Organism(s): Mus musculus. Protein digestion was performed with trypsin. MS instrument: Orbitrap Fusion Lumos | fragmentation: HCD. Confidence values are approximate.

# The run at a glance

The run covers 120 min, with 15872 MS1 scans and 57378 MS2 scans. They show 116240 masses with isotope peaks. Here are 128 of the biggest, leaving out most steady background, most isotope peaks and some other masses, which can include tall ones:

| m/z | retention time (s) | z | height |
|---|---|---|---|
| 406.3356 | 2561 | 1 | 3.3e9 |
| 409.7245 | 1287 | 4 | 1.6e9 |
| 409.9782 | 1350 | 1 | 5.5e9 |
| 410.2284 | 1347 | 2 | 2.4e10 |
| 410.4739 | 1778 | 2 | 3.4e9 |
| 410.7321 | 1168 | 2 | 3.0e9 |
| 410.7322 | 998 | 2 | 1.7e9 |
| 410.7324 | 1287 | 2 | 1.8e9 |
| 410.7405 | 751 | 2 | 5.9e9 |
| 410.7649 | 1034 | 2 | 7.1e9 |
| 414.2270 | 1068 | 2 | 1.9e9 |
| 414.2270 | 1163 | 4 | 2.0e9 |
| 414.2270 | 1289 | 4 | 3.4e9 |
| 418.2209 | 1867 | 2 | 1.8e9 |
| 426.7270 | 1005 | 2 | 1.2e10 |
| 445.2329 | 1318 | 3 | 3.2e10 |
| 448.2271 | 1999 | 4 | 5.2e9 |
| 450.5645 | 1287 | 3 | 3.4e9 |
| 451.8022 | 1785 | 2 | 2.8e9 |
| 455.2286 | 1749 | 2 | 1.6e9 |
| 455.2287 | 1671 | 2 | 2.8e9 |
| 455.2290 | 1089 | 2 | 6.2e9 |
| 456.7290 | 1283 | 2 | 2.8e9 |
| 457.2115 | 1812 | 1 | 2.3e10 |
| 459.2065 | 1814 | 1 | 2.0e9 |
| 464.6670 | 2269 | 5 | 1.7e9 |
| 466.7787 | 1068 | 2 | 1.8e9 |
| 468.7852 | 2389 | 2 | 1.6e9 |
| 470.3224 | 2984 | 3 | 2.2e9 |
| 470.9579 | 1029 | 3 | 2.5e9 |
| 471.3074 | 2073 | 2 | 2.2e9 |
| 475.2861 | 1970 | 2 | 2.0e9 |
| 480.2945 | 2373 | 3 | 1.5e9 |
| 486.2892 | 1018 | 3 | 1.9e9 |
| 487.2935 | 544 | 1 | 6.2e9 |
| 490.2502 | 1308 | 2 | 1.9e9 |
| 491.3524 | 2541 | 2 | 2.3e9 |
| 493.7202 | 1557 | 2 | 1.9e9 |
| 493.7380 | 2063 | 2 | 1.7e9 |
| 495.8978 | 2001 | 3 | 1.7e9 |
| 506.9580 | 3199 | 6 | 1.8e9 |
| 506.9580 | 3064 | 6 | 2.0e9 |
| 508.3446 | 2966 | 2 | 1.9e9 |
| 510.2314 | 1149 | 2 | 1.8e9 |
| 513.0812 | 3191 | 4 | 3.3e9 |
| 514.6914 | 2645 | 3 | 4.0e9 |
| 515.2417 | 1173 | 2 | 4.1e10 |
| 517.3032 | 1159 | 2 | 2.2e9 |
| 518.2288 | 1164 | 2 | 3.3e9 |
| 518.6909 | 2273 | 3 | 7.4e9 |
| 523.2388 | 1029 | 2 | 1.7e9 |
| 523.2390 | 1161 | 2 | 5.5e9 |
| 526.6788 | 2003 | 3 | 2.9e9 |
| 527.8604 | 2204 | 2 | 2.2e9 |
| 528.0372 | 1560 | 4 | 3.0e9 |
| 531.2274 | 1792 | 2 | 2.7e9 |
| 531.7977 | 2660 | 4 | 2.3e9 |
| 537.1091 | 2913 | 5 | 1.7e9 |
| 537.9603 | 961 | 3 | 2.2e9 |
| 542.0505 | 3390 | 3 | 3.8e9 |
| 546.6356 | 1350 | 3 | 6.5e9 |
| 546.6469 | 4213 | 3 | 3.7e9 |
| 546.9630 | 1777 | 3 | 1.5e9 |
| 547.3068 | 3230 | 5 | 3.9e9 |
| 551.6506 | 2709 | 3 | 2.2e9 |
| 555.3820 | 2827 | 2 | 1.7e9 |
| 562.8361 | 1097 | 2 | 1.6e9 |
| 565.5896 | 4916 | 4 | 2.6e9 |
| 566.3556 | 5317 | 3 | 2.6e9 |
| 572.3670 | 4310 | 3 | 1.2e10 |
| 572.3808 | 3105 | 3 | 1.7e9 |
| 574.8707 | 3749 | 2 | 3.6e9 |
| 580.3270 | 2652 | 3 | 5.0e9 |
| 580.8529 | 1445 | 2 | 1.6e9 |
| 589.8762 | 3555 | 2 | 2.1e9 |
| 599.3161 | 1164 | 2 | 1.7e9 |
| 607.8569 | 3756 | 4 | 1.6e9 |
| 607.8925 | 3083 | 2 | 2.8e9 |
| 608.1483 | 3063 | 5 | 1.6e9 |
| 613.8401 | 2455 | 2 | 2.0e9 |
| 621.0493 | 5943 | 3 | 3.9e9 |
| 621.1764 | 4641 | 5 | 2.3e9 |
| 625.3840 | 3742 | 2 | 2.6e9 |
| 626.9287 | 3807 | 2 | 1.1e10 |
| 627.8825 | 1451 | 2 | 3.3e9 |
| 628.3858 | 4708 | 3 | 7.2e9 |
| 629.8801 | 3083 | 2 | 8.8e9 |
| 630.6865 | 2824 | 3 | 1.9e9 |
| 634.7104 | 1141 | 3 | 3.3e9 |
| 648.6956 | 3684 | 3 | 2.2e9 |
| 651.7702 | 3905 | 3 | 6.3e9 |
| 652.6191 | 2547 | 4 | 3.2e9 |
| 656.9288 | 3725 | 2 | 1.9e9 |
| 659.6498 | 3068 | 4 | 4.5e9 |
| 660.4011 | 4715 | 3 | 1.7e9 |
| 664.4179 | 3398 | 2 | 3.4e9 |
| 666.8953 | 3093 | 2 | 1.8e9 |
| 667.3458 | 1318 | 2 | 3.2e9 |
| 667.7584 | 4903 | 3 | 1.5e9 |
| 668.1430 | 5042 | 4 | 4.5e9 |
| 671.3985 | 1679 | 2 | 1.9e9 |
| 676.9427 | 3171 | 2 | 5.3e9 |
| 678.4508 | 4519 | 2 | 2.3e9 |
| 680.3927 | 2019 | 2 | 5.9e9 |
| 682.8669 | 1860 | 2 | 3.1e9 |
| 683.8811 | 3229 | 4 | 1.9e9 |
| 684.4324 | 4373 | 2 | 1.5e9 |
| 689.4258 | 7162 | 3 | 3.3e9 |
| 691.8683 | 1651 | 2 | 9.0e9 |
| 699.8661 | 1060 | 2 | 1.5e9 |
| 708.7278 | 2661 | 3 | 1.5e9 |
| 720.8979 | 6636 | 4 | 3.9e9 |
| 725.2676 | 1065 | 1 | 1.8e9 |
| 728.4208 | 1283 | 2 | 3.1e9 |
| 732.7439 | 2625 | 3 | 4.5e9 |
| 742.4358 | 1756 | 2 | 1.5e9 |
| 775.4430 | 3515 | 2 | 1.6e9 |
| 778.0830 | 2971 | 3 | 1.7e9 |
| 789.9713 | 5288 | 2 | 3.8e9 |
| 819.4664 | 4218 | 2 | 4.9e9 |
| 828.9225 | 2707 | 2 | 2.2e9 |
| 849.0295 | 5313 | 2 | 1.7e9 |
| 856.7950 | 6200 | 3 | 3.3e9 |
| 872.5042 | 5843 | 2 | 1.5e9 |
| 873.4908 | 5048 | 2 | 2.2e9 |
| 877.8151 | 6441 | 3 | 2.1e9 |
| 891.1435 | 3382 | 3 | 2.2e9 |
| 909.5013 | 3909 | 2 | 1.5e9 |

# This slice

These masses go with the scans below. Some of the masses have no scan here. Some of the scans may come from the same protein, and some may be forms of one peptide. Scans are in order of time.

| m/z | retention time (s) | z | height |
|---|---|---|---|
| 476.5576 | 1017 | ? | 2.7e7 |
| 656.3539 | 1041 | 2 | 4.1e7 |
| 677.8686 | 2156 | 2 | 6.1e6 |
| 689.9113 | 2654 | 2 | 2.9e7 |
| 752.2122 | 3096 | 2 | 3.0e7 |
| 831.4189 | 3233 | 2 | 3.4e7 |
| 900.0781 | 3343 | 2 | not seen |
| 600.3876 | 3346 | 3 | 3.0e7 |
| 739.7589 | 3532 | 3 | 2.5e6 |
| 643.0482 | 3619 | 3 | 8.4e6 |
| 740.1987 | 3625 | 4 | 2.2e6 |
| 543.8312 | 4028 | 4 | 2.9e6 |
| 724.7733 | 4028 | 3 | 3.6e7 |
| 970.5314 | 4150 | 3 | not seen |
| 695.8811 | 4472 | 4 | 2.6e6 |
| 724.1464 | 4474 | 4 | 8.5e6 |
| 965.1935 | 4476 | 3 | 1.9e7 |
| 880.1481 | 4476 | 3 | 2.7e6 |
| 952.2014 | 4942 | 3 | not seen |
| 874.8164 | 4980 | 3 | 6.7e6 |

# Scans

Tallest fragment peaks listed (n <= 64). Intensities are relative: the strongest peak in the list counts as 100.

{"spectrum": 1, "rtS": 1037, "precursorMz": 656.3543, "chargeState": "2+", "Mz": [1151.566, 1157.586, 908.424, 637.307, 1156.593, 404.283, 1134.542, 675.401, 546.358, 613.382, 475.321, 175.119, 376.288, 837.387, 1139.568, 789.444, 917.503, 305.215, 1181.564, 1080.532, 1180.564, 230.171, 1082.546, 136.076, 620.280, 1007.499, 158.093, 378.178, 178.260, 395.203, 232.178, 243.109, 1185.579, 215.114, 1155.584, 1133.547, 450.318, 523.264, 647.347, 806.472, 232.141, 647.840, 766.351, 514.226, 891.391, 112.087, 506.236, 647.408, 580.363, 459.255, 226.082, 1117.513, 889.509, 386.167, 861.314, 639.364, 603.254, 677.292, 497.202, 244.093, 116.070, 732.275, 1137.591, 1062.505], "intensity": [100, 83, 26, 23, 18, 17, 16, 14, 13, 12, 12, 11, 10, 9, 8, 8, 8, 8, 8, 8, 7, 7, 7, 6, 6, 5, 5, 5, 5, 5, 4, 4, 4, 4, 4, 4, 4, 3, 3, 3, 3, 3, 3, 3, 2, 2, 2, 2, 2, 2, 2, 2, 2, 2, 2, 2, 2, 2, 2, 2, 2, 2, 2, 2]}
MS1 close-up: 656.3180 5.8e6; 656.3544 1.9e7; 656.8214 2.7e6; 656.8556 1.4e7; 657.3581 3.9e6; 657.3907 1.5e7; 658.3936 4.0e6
Ranking:
1. (tmtpro)-VAAENQYGR (confident)
From: Titin (Ttn, A2ASS6)
Ions assigned: [(175.119, "y(1)"), (232.141, "y(2)"), (395.203, "y(3)"), (523.264, "y(4)"), (637.307, "y(5)"), (766.351, "y(6)"), (837.387, "y(7)"), (908.424, "y(8)"), (404.283, "b(1)"), (475.321, "b(2)"), (546.358, "b(3)"), (675.401, "b(4)"), (789.444, "b(5)"), (917.503, "b(6)"), (1137.591, "b(8)"), (158.093, "y(1)-NH3"), (215.114, "y(2)-NH3"), (378.178, "y(3)-NH3"), (506.236, "y(4)-NH3"), (620.280, "y(5)-NH3"), (891.391, "y(8)-NH3"), (376.288, "a(1)"), (647.408, "a(4)"), (889.509, "a(6)"), (647.347, "p-H2O 2+"), (647.840, "p-NH3 2+"), (386.167, "internal AAEN"), (112.087, "imm. R-NH3"), (136.076, "imm. Y"), (305.215, "whole tag")]

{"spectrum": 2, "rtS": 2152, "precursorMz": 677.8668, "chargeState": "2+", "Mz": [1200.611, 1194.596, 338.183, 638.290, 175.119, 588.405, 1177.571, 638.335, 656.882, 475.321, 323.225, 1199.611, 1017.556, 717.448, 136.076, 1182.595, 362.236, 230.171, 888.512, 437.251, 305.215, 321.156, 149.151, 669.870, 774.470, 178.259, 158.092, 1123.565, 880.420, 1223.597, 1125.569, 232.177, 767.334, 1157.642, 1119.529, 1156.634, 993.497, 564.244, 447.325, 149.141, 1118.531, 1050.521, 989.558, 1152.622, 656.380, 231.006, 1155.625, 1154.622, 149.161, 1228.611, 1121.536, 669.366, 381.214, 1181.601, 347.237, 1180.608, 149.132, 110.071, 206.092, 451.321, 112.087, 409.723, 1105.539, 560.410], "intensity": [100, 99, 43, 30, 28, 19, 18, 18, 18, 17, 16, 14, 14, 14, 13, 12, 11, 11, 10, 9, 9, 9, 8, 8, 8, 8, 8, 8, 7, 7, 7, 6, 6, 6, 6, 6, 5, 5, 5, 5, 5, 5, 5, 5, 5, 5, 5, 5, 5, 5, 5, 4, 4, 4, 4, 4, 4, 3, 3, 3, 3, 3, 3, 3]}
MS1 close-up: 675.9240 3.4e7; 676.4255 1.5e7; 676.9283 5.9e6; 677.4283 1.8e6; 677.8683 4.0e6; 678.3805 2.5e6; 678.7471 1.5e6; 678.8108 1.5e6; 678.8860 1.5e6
Ranking:
1. (tmtpro)-GLIEGNEYR (confident)
From: Titin (Ttn, A2ASS6)
Ions assigned: [(175.119, "y(1)"), (338.183, "y(2)"), (638.290, "y(5)"), (767.334, "y(6)"), (880.420, "y(7)"), (993.497, "y(8)"), (362.236, "b(1)"), (475.321, "b(2)"), (588.405, "b(3)"), (717.448, "b(4)"), (774.470, "b(5)"), (888.512, "b(6)"), (1017.556, "b(7)"), (1180.608, "b(8)"), (158.092, "y(1)-NH3"), (321.156, "y(2)-NH3"), (564.244, "y(4)-NH3"), (447.325, "a(2)"), (560.410, "a(3)"), (989.558, "a(7)"), (1152.622, "a(8)"), (112.087, "imm. R-NH3"), (136.076, "imm. Y"), (305.215, "whole tag"), (1181.601, "b(8) iso1")]

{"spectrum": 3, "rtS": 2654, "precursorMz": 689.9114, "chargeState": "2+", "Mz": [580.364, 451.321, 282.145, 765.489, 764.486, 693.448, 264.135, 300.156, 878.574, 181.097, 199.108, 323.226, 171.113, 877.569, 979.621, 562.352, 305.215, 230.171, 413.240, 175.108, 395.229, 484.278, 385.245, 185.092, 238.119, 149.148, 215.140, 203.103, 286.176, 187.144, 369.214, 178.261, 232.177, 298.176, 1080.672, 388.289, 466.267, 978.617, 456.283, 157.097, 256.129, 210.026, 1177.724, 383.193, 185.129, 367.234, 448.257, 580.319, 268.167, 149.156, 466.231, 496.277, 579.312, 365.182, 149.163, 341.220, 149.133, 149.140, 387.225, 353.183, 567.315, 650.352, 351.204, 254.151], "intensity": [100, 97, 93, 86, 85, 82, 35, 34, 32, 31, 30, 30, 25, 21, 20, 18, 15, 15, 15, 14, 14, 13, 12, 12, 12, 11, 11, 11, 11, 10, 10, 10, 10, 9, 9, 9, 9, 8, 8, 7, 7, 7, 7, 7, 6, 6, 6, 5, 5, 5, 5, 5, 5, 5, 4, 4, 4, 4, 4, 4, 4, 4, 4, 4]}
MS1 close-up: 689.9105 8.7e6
Ranking:
1. TTPTTLALEK(tmtpro) (confident)
From: Titin (Ttn, A2ASS6)
Ions assigned: [(451.321, "y(1)"), (580.364, "y(2)"), (693.448, "y(3)"), (764.486, "y(4)"), (877.569, "y(5)"), (978.617, "y(6)"), (203.103, "b(2)"), (300.156, "b(3)"), (562.352, "y(2)-H2O"), (185.092, "b(2)-H2O"), (282.145, "b(3)-H2O"), (383.193, "b(4)-H2O"), (175.108, "a(2)"), (171.113, "internal TP-CO"), (181.097, "internal TP-H2O"), (185.129, "internal LA"), (187.144, "internal TL-CO"), (199.108, "internal TP"), (215.140, "internal TL"), (268.167, "internal TLA-H2O"), (286.176, "internal TLA"), (387.225, "internal TTLA"), (413.240, "internal PTTL"), (484.278, "internal PTTLA"), (305.215, "whole tag")]

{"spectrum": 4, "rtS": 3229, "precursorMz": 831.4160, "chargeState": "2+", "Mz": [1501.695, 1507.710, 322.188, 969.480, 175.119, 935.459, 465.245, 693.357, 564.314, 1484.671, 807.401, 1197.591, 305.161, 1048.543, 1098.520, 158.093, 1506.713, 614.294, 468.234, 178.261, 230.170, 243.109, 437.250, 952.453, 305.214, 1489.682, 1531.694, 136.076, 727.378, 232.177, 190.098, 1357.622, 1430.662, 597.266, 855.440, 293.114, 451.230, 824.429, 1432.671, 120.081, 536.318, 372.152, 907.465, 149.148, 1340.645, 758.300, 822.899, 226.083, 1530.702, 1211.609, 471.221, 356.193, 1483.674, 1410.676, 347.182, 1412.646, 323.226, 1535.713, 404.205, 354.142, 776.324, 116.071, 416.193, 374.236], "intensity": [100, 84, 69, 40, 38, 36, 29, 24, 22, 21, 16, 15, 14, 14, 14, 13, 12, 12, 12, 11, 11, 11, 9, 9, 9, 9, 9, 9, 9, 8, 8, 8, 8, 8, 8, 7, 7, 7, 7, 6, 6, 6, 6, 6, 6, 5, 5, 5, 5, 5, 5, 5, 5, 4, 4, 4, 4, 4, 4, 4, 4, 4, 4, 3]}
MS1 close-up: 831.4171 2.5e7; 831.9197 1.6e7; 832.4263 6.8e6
Ranking:
1. (tmtpro)-C(cam)VENQIYEFR (confident)
From: Titin (Ttn, A2ASS6)
Ions assigned: [(175.119, "y(1)"), (322.188, "y(2)"), (451.230, "y(3)"), (614.294, "y(4)"), (727.378, "y(5)"), (855.440, "y(6)"), (969.480, "y(7)"), (1098.520, "y(8)"), (1197.591, "y(9)"), (465.245, "b(1)"), (564.314, "b(2)"), (693.357, "b(3)"), (807.401, "b(4)"), (935.459, "b(5)"), (1048.543, "b(6)"), (1211.609, "b(7)"), (1340.645, "b(8)"), (158.093, "y(1)-NH3"), (305.161, "y(2)-NH3"), (597.266, "y(4)-NH3"), (952.453, "y(7)-NH3"), (437.250, "a(1)"), (536.318, "a(2)"), (907.465, "a(5)"), (822.899, "p-NH3 2+"), (243.109, "internal NQ"), (293.114, "internal YE"), (354.142, "internal ENQ-H2O"), (356.193, "internal NQI"), (372.152, "internal ENQ"), (471.221, "internal VENQ"), (120.081, "imm. F"), (136.076, "imm. Y"), (305.214, "whole tag")]

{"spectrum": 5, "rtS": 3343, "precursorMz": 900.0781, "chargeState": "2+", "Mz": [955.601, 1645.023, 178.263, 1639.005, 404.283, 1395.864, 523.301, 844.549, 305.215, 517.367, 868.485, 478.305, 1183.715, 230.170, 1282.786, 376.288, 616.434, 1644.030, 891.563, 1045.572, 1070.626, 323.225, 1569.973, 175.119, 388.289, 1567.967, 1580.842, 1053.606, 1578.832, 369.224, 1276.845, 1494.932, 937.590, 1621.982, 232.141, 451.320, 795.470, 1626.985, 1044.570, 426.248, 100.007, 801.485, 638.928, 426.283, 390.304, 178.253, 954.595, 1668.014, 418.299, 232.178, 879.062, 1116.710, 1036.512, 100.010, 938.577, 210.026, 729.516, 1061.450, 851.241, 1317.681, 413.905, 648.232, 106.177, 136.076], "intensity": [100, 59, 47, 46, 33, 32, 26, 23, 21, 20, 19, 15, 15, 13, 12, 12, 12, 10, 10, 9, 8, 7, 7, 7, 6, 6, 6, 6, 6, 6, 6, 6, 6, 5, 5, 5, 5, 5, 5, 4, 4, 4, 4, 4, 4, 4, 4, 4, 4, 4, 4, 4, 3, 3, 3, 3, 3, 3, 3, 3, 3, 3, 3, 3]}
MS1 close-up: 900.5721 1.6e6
Ranking:
1. (tmtpro)-VLVLDK(tmtpro)PGPPR (confident)
From: Titin (Ttn, A2ASS6)
Ions assigned: [(175.119, "y(1)"), (369.224, "y(3)"), (426.248, "y(4)"), (523.301, "y(5)"), (955.601, "y(6)"), (478.305, "y(6) 2+"), (1070.626, "y(7)"), (1183.715, "y(8)"), (1282.786, "y(9)"), (1395.864, "y(10)"), (404.283, "b(1)"), (517.367, "b(2)"), (616.434, "b(3)"), (729.516, "b(4)"), (844.549, "b(5)"), (1276.845, "b(6)"), (638.928, "b(6) 2+"), (938.577, "y(6)-NH3"), (1053.606, "y(7)-NH3"), (376.288, "a(1)"), (891.563, "p-NH3 2+"), (305.215, "whole tag")]

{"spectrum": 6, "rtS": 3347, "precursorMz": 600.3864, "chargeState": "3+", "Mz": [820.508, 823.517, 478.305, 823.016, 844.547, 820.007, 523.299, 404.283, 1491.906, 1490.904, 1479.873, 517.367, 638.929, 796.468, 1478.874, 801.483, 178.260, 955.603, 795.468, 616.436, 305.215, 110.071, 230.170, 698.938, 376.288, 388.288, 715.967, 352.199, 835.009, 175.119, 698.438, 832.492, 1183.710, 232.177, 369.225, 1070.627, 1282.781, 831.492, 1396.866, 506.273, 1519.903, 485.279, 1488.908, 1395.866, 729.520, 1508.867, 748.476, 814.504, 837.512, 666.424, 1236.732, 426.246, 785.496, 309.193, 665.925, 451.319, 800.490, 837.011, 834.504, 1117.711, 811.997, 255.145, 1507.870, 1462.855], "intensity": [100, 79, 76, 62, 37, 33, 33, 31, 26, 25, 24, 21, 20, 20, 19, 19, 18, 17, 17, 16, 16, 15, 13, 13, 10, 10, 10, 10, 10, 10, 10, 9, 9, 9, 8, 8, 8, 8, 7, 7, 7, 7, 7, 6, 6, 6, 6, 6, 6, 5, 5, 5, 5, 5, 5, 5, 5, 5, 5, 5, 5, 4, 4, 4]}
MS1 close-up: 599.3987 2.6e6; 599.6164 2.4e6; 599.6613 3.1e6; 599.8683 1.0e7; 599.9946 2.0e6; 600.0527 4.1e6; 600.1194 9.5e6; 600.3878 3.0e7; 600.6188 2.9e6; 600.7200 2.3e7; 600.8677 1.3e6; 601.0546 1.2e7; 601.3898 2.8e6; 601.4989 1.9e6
The same neutral mass as scan 5, at another charge and at about the same time. Shared peaks include scan 5's y(4), y(5), y(6), y(6) 2+, y(7), y(8), y(9) and y(10).
Ranking:
1. (tmtpro)-VLVLDK(tmtpro)PGPPR (confident)
From: Titin (Ttn, A2ASS6)
Ions assigned: [(175.119, "y(1)"), (369.225, "y(3)"), (426.246, "y(4)"), (523.299, "y(5)"), (955.603, "y(6)"), (478.305, "y(6) 2+"), (1070.627, "y(7)"), (1183.710, "y(8)"), (1282.781, "y(9)"), (1395.866, "y(10)"), (698.438, "y(10) 2+"), (404.283, "b(1)"), (517.367, "b(2)"), (616.436, "b(3)"), (729.520, "b(4)"), (844.547, "b(5)"), (638.929, "b(6) 2+"), (715.967, "b(8) 2+"), (255.145, "y(2)-NH3"), (352.199, "y(3)-NH3"), (506.273, "y(5)-NH3"), (376.288, "a(1)"), (305.215, "whole tag"), (698.938, "y(10) 2+ iso1"), (1396.866, "y(10) iso1")]

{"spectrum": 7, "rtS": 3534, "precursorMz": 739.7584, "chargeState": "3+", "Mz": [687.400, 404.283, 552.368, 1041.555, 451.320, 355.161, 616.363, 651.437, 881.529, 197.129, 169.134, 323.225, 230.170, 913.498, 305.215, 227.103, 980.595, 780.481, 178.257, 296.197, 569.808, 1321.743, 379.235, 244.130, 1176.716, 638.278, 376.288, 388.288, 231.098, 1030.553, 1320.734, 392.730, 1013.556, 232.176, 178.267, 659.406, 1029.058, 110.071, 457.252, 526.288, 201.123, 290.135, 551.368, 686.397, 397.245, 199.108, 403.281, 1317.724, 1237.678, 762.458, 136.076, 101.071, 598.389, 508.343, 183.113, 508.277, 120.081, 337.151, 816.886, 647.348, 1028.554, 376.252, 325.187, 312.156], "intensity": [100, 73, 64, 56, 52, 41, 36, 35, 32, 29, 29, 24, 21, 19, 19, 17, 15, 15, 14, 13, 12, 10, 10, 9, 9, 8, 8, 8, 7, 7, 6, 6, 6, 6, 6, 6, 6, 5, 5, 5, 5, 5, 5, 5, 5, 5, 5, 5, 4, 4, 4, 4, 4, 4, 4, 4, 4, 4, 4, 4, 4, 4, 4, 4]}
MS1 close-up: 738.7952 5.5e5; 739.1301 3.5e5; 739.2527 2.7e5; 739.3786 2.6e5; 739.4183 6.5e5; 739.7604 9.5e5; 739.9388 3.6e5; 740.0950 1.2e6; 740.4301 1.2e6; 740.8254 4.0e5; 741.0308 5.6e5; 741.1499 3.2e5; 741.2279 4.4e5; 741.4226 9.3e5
Ranking:
1. (tmtpro)-VPDAPEQPVVTEVTK(tmtpro) (confident)
From: Titin (Ttn, A2ASS6)
Ions assigned: [(451.320, "y(1)"), (552.368, "y(2)"), (651.437, "y(3)"), (780.481, "y(4)"), (881.529, "y(5)"), (980.595, "y(6)"), (1176.716, "y(8)"), (404.283, "b(1)"), (616.363, "b(3)"), (687.400, "b(4)"), (913.498, "b(6)"), (1041.555, "b(7)"), (1237.678, "b(9)"), (376.288, "a(1)"), (659.406, "a(4)"), (1013.556, "a(7)"), (169.134, "internal PV-CO"), (183.113, "internal VT-H2O"), (197.129, "internal PV"), (199.108, "internal PE-CO"), (201.123, "internal VT"), (227.103, "internal PE"), (231.098, "internal TE"), (296.197, "internal PVV"), (325.187, "internal QPV"), (337.151, "internal PEQ-H2O"), (355.161, "internal PEQ"), (397.245, "internal PVVT"), (526.288, "internal PVVTE"), (638.278, "internal PDAPEQ"), (101.071, "imm. Q"), (305.215, "whole tag")]

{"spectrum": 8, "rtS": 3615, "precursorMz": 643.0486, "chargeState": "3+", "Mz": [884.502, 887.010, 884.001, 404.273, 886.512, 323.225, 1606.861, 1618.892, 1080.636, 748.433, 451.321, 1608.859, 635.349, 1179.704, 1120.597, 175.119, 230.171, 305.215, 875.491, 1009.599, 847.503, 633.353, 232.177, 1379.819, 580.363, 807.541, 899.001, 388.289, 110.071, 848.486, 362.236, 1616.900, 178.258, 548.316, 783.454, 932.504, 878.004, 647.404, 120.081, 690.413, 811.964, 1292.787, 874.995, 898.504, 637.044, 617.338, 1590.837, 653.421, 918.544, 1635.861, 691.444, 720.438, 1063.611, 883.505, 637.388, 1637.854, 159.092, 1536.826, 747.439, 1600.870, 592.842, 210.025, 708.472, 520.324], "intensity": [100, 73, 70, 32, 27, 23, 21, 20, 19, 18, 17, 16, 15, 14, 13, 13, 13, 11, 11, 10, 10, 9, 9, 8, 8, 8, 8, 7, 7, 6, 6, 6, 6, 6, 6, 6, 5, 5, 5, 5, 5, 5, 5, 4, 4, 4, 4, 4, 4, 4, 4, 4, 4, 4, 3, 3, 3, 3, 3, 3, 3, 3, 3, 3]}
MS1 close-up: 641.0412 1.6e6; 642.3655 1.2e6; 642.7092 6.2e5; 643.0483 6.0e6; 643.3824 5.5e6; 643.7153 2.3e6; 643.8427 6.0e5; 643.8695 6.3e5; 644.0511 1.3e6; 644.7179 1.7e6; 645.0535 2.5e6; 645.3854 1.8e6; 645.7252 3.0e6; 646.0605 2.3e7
Ranking:
1. (tmtpro)-GWSIVASDVTK(tmtpro)R (confident)
From: Titin (Ttn, A2ASS6)
Ions assigned: [(175.119, "y(1)"), (708.472, "y(3)"), (807.541, "y(4)"), (404.273, "y(4) 2+"), (1009.599, "y(6)"), (1080.636, "y(7)"), (1179.704, "y(8)"), (1292.787, "y(9)"), (1379.819, "y(10)"), (690.413, "y(10) 2+"), (783.454, "y(11) 2+"), (362.236, "b(1)"), (548.316, "b(2)"), (635.349, "b(3)"), (748.433, "b(4)"), (847.503, "b(5)"), (918.544, "b(6)"), (1120.597, "b(8)"), (691.444, "y(3)-NH3"), (1063.611, "y(7)-NH3"), (617.338, "b(3)-H2O"), (520.324, "a(2)"), (720.438, "a(4)"), (637.044, "p-H2O 3+"), (159.092, "imm. W"), (305.215, "whole tag")]

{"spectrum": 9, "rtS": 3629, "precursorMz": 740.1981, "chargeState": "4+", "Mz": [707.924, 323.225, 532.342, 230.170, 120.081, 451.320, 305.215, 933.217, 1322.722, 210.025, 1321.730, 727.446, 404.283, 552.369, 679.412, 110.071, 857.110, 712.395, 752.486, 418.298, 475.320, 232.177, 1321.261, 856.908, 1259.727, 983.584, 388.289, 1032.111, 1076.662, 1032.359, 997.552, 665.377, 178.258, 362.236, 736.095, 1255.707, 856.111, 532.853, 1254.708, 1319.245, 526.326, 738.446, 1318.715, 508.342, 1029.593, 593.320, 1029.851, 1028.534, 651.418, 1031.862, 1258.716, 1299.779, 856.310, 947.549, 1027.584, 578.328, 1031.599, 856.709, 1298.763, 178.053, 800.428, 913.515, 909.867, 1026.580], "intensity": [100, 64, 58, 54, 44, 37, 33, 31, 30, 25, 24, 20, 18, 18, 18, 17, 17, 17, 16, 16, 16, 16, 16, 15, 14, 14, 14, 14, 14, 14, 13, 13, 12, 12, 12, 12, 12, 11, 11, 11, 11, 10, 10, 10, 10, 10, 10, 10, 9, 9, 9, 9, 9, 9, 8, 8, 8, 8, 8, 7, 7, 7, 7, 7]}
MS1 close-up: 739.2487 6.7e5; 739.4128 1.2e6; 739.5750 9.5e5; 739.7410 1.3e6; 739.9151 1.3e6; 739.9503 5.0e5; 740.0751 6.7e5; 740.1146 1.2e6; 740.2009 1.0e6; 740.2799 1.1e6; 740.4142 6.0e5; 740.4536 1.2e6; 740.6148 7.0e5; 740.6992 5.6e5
Ranking:
1. (tmtpro)-VK(tmtpro)IDTSAESSK(tmtpro)FSLTK(tmtpro) (fairly confident)
From: Titin (Ttn, A2ASS6)
Ions assigned: [(451.320, "y(1)"), (552.369, "y(2)"), (752.486, "y(4)"), (947.549, "y(12) 2+"), (404.283, "b(1)"), (532.853, "b(4) 2+"), (736.095, "b(12) 3+"), (120.081, "imm. F"), (305.215, "whole tag")]

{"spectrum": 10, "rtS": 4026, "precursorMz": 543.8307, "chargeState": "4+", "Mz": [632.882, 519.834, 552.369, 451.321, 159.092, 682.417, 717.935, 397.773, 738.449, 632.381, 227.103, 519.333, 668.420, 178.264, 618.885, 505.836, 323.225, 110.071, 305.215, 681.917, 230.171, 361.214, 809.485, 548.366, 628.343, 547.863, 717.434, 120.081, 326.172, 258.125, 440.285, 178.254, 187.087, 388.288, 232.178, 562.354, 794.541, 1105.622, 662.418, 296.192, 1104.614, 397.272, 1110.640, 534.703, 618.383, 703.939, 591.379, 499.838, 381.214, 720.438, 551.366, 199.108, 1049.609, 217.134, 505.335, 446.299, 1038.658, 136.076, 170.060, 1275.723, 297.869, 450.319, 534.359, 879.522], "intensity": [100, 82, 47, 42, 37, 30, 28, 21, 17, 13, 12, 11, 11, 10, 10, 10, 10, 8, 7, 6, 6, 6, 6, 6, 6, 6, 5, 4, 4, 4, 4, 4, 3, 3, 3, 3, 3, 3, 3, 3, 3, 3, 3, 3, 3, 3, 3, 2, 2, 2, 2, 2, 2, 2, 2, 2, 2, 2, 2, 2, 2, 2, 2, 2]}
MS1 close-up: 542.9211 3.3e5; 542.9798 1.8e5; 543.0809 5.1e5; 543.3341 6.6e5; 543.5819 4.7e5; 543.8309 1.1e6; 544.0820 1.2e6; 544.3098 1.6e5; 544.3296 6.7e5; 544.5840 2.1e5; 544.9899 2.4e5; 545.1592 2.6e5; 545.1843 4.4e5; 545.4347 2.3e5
Ranking:
1. (tmtpro)-GK(tmtpro)PFPEVAWTK(tmtpro) (confident)
From: Titin (Ttn, A2ASS6)
Ions assigned: [(451.321, "y(1)"), (552.369, "y(2)"), (738.449, "y(3)"), (809.485, "y(4)"), (794.541, "b(2)"), (397.773, "b(2) 2+"), (446.299, "b(3) 2+"), (1038.658, "b(4)"), (519.834, "b(4) 2+"), (632.882, "b(6) 2+"), (682.417, "b(7) 2+"), (717.935, "b(8) 2+"), (534.359, "y(2)-H2O"), (720.438, "y(3)-H2O"), (361.214, "y(3)-NH3 2+"), (199.108, "internal PE-CO"), (227.103, "internal PE"), (258.125, "internal AW"), (326.172, "internal PEV"), (120.081, "imm. F"), (159.092, "imm. W"), (305.215, "whole tag")]

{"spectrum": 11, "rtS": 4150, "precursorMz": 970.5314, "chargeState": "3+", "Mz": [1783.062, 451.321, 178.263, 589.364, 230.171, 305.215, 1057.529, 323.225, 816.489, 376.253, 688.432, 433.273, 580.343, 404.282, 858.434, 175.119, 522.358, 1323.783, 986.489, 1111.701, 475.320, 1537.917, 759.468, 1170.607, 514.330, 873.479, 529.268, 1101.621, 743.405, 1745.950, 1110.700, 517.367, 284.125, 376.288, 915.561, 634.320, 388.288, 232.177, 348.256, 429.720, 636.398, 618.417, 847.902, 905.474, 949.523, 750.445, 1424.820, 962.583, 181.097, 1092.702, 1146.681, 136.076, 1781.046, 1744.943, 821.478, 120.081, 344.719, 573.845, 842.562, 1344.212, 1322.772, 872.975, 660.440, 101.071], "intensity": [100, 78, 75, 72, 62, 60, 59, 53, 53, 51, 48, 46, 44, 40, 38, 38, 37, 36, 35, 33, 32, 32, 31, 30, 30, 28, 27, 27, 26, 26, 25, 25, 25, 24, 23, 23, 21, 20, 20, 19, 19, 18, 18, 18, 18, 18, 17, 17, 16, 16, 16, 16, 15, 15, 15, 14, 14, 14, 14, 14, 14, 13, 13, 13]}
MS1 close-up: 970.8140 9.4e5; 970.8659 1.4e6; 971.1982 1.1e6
Ranking:
1. (tmtpro)-AVNVAGVGEPGEVTDVIEM(ox)K(tmtpro)DR (fairly confident)
From: Titin (Ttn, A2ASS6)
Ions assigned: [(175.119, "y(1)"), (376.253, "b(1)"), (475.320, "b(2)"), (589.364, "b(3)"), (688.432, "b(4)"), (759.468, "b(5)"), (816.489, "b(6)"), (915.561, "b(7)"), (1101.621, "b(9)"), (1146.681, "y(7)-CH4SO"), (1744.943, "y(13)-CH4SO"), (348.256, "a(1)"), (660.440, "a(4)"), (284.125, "internal GEP"), (305.215, "whole tag"), (1745.950, "y(13)-CH4SO iso1")]
Probable co-eluting peptide: (tmtpro)-QFYDQALQQAVM(ox)DDDANNAK(tmtpro) (3+), giving y(1) 451.321, y(2) 522.358, b(2) 580.343, y(3) 636.398, b(3) 743.405, y(4) 750.445, y(5) 821.478, b(4) 858.434, b(5) 986.489, b(6) 1057.529, b(7) 1170.607

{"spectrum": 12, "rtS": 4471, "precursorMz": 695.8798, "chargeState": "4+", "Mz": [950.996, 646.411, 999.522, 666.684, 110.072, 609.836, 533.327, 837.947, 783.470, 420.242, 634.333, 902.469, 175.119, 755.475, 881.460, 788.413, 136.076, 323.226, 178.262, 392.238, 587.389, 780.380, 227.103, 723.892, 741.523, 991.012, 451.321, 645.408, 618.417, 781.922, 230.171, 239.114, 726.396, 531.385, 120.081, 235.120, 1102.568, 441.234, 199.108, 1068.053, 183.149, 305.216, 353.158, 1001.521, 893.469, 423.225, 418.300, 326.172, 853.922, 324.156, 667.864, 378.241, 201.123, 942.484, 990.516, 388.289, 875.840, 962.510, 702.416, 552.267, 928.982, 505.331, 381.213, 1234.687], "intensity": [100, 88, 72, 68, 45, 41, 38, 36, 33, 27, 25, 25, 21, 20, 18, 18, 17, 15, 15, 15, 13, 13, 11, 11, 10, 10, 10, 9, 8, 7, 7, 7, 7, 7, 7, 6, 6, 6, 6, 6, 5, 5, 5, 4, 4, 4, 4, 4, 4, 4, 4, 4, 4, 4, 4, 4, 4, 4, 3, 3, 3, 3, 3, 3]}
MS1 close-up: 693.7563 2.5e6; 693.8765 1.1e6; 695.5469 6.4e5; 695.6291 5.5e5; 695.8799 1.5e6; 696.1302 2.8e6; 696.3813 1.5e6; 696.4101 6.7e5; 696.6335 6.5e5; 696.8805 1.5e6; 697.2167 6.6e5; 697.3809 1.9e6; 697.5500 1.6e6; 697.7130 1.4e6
Ranking:
1. (tmtpro)-DILHPPEVELDVTC(cam)RDVITVR (confident)
From: Titin (Ttn, A2ASS6)
Ions assigned: [(175.119, "y(1)"), (587.389, "y(5)"), (702.416, "y(6)"), (609.836, "y(10) 2+"), (723.892, "y(12) 2+"), (788.413, "y(13) 2+"), (837.947, "y(14) 2+"), (902.469, "y(15) 2+"), (950.996, "y(16) 2+"), (634.333, "y(16) 3+"), (999.522, "y(17) 2+"), (666.684, "y(17) 3+"), (1068.053, "y(18) 2+"), (420.242, "b(1)"), (533.327, "b(2)"), (646.411, "b(3)"), (783.470, "b(4)"), (392.238, "b(4) 2+"), (667.864, "b(9) 2+"), (781.922, "b(11) 2+"), (1001.521, "y(8)-NH3"), (1102.568, "y(9)-NH3"), (893.469, "y(15)-H2O 2+"), (942.484, "y(16)-NH3 2+"), (990.516, "y(17)-H2O 2+"), (991.012, "y(17)-NH3 2+"), (505.331, "a(2)"), (618.417, "a(3)"), (755.475, "a(4)"), (199.108, "internal PE-CO"), (201.123, "internal VT"), (227.103, "internal PE"), (235.120, "internal HP"), (324.156, "internal PPE"), (326.172, "internal PEV"), (423.225, "internal PPEV"), (552.267, "internal PPEVE"), (110.072, "imm. H"), (305.216, "whole tag")]

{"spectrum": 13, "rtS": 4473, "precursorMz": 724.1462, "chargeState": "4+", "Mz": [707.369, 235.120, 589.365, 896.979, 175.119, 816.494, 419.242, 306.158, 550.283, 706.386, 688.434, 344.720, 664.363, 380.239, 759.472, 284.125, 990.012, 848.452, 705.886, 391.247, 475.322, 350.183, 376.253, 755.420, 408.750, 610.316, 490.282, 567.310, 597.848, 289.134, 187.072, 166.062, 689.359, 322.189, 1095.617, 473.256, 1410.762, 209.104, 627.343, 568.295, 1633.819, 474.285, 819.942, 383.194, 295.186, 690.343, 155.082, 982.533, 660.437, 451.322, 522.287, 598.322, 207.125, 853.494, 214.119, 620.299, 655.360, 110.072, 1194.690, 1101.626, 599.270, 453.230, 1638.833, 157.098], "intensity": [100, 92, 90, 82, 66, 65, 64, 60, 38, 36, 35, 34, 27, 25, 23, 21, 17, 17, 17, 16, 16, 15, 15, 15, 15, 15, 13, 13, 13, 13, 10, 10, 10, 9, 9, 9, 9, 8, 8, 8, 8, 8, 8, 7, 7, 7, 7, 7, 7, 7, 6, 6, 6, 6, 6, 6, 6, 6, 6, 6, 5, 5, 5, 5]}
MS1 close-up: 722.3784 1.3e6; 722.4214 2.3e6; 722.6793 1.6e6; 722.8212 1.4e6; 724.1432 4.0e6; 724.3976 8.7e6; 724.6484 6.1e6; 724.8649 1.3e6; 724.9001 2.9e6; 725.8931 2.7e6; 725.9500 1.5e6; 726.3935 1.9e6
Compared with scan 11, this peptide measures about 16.02 Da lighter. Recurring here: that scan's b(1), b(2), b(3), b(4), b(5), b(6), b(9) and y(1).
Ranking:
1. (tmtpro)-AVNVAGVGEPGEVTDVIEMK(tmtpro)DR (confident)
From: Titin (Ttn, A2ASS6)
Ions assigned: [(175.119, "y(1)"), (853.494, "y(4)"), (982.533, "y(5)"), (1095.617, "y(6)"), (1194.690, "y(7)"), (597.848, "y(7) 2+"), (655.360, "y(8) 2+"), (1410.762, "y(9)"), (705.886, "y(9) 2+"), (755.420, "y(10) 2+"), (819.942, "y(11) 2+"), (848.452, "y(12) 2+"), (896.979, "y(13) 2+"), (598.322, "y(13) 3+"), (990.012, "y(15) 2+"), (376.253, "b(1)"), (475.322, "b(2)"), (589.365, "b(3)"), (688.434, "b(4)"), (759.472, "b(5)"), (816.494, "b(6)"), (1101.626, "b(9)"), (660.437, "a(4)"), (155.082, "internal PG"), (157.098, "internal GV"), (187.072, "internal GE"), (214.119, "internal VN"), (284.125, "internal GEP"), (383.194, "internal VGEP"), (599.270, "internal PGEVTD")]

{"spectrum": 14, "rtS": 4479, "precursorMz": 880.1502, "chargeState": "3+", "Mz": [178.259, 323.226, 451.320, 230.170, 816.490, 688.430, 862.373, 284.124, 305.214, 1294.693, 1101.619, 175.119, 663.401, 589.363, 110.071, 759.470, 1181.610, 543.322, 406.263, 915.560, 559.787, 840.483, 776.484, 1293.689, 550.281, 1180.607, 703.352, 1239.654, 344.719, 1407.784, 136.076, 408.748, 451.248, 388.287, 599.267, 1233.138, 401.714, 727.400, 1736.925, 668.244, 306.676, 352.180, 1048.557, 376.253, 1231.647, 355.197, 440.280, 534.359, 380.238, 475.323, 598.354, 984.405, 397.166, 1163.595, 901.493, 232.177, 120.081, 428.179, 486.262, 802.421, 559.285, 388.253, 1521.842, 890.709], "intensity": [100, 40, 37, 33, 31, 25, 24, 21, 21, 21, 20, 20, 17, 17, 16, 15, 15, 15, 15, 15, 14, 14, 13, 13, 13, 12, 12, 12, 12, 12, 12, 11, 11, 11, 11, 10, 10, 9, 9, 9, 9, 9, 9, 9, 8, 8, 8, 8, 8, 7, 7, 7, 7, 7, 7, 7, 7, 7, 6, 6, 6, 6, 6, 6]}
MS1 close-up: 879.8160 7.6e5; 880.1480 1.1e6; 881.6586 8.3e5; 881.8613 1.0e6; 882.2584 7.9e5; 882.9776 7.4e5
Compared with scan 11, this peptide measures about 271.14 Da lighter. Shared peaks include that scan's b(1), b(2), b(3), b(4), b(5), b(6), b(7) and b(9).
Ranking:
1. (tmtpro)-AVNVAGVGEPGEVTDVIEM(ox)K(tmtpro) (confident)
From: Titin (Ttn, A2ASS6)
Ions assigned: [(451.320, "y(1)"), (598.354, "y(2)"), (727.400, "y(3)"), (840.483, "y(4)"), (376.253, "b(1)"), (475.323, "b(2)"), (589.363, "b(3)"), (688.430, "b(4)"), (759.470, "b(5)"), (816.490, "b(6)"), (915.560, "b(7)"), (1101.619, "b(9)"), (534.359, "y(2)-CH4SO"), (663.401, "y(3)-CH4SO"), (355.197, "y(3)-H2O 2+"), (776.484, "y(4)-CH4SO"), (284.124, "internal GEP"), (599.267, "internal PGEVTD"), (305.214, "whole tag")]

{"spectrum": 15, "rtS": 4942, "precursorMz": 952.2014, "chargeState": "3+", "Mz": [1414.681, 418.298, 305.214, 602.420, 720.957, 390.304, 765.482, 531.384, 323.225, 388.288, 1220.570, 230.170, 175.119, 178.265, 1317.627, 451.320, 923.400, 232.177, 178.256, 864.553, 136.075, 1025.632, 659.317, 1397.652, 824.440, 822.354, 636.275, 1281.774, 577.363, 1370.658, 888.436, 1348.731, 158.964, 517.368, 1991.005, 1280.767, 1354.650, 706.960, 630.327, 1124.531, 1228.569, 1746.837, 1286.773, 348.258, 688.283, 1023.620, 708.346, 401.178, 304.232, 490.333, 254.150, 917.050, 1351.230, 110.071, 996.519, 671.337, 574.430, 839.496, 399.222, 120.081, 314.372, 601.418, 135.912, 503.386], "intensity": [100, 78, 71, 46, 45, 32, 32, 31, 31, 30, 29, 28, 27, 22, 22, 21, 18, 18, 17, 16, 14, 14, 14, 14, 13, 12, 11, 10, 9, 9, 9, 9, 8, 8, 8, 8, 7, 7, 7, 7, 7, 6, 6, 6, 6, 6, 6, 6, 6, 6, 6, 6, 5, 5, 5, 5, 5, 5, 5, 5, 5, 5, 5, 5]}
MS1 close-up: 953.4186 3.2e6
Ranking:
1. (tmtpro)-IIAYVSGK(tmtpro)PPPTVTWSMNER (confident)
From: Titin (Ttn, A2ASS6)
Ions assigned: [(175.119, "y(1)"), (636.275, "y(5)"), (822.354, "y(6)"), (923.400, "y(7)"), (1220.570, "y(10)"), (1317.627, "y(11)"), (659.317, "y(11) 2+"), (1414.681, "y(12)"), (418.298, "b(1)"), (531.384, "b(2)"), (602.420, "b(3)"), (765.482, "b(4)"), (864.553, "b(5)"), (720.957, "b(8) 2+"), (917.050, "b(12) 2+"), (401.178, "y(3)-NH3"), (1397.652, "y(12)-NH3"), (390.304, "a(1)"), (503.386, "a(2)"), (574.430, "a(3)"), (399.222, "internal PTVT"), (490.333, "internal GK(tmtpro)"), (577.363, "internal SGK(tmtpro)"), (136.075, "imm. Y"), (305.214, "whole tag")]

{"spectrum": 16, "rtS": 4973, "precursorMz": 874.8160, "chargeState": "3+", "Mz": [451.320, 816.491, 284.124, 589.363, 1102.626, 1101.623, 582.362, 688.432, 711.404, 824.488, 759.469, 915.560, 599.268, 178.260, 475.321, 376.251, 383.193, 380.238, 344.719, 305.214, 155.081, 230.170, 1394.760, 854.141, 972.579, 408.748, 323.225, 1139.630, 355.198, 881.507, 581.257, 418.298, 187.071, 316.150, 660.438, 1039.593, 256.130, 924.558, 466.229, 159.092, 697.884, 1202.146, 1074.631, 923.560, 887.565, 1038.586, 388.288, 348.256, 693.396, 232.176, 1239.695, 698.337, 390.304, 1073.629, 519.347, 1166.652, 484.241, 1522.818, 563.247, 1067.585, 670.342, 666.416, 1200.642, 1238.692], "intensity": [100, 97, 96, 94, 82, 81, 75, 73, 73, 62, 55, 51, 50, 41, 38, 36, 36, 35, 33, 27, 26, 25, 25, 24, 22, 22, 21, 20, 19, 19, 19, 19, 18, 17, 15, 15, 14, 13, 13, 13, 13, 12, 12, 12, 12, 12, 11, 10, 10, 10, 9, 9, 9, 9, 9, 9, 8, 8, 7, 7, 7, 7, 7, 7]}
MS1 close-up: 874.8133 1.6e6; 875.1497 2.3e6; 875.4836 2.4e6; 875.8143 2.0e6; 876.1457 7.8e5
Compared with scan 14, this peptide measures about 16.00 Da lighter. The peaks in common include that scan's b(2), b(3), b(4), b(5), b(6), b(7), b(9) and y(1). Moved by the same mass: scan 14's y(2) to 582.362, y(3) to 711.404, y(4) to 824.488.
Ranking:
1. (tmtpro)-AVNVAGVGEPGEVTDVIEMK(tmtpro) (confident)
From: Titin (Ttn, A2ASS6)
Ions assigned: [(451.320, "y(1)"), (582.362, "y(2)"), (711.404, "y(3)"), (824.488, "y(4)"), (923.560, "y(5)"), (1038.586, "y(6)"), (1139.630, "y(7)"), (1238.692, "y(8)"), (376.251, "b(1)"), (475.321, "b(2)"), (589.363, "b(3)"), (688.432, "b(4)"), (759.469, "b(5)"), (816.491, "b(6)"), (915.560, "b(7)"), (972.579, "b(8)"), (1101.623, "b(9)"), (693.396, "y(3)-H2O"), (348.256, "a(1)"), (660.438, "a(4)"), (887.565, "a(7)"), (1073.629, "a(9)"), (155.081, "internal PG"), (187.071, "internal GE"), (284.124, "internal GEP"), (316.150, "internal VTD"), (383.193, "internal VGEP"), (484.241, "internal PGEVT"), (599.268, "internal PGEVTD"), (305.214, "whole tag"), (924.558, "y(5) iso1"), (1039.593, "y(6) iso1"), (1074.631, "a(9) iso1"), (1102.626, "b(9) iso1"), (1239.695, "y(8) iso1")]

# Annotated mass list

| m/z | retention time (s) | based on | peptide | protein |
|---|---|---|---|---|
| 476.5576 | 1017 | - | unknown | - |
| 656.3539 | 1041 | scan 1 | (tmtpro)-VAAENQYGR | Ttn |
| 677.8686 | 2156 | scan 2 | (tmtpro)-GLIEGNEYR | Ttn |
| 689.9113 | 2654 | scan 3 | TTPTTLALEK(tmtpro) | Ttn |
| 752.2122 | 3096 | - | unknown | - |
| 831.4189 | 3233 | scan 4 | (tmtpro)-C(cam)VENQIYEFR | Ttn |
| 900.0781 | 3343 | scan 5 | (tmtpro)-VLVLDK(tmtpro)PGPPR | Ttn |
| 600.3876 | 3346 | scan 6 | (tmtpro)-VLVLDK(tmtpro)PGPPR | Ttn |
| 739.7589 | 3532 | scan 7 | (tmtpro)-VPDAPEQPVVTEVTK(tmtpro) | Ttn |
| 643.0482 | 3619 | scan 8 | (tmtpro)-GWSIVASDVTK(tmtpro)R | Ttn |
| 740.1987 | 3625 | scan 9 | (tmtpro)-VK(tmtpro)IDTSAESSK(tmtpro)FSLTK(tmtpro) | Ttn |
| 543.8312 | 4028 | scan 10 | (tmtpro)-GK(tmtpro)PFPEVAWTK(tmtpro) | Ttn |
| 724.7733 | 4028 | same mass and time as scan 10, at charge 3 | (tmtpro)-GK(tmtpro)PFPEVAWTK(tmtpro) | Ttn |
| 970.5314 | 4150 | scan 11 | (tmtpro)-AVNVAGVGEPGEVTDVIEM(ox)K(tmtpro)DR | Ttn |
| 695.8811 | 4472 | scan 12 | (tmtpro)-DILHPPEVELDVTC(cam)RDVITVR | Ttn |
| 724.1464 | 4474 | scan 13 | (tmtpro)-AVNVAGVGEPGEVTDVIEMK(tmtpro)DR | Ttn |
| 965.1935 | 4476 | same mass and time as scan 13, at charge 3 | (tmtpro)-AVNVAGVGEPGEVTDVIEMK(tmtpro)DR | Ttn |
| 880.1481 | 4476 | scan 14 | (tmtpro)-AVNVAGVGEPGEVTDVIEM(ox)K(tmtpro) | Ttn |
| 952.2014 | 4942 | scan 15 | (tmtpro)-IIAYVSGK(tmtpro)PPPTVTWSMNER | Ttn |
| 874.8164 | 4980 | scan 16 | (tmtpro)-AVNVAGVGEPGEVTDVIEMK(tmtpro) | Ttn |

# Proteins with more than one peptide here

- Scans 1, 2, 3, 4, 5, 6, 7, 8, 9, 10, 11, 12, 13, 14, 15 and 16: 13 peptides of Titin (Ttn, A2ASS6). These scans cover residues 18286-18307, 18333-18352, 18658-18667, 18800-18814, 19093-19103, 19172-19180, 19657-19665, 19690-19710, 19836-19847, 19954-19963, 20016-20026 and 20039-20054 of its 35213 residues.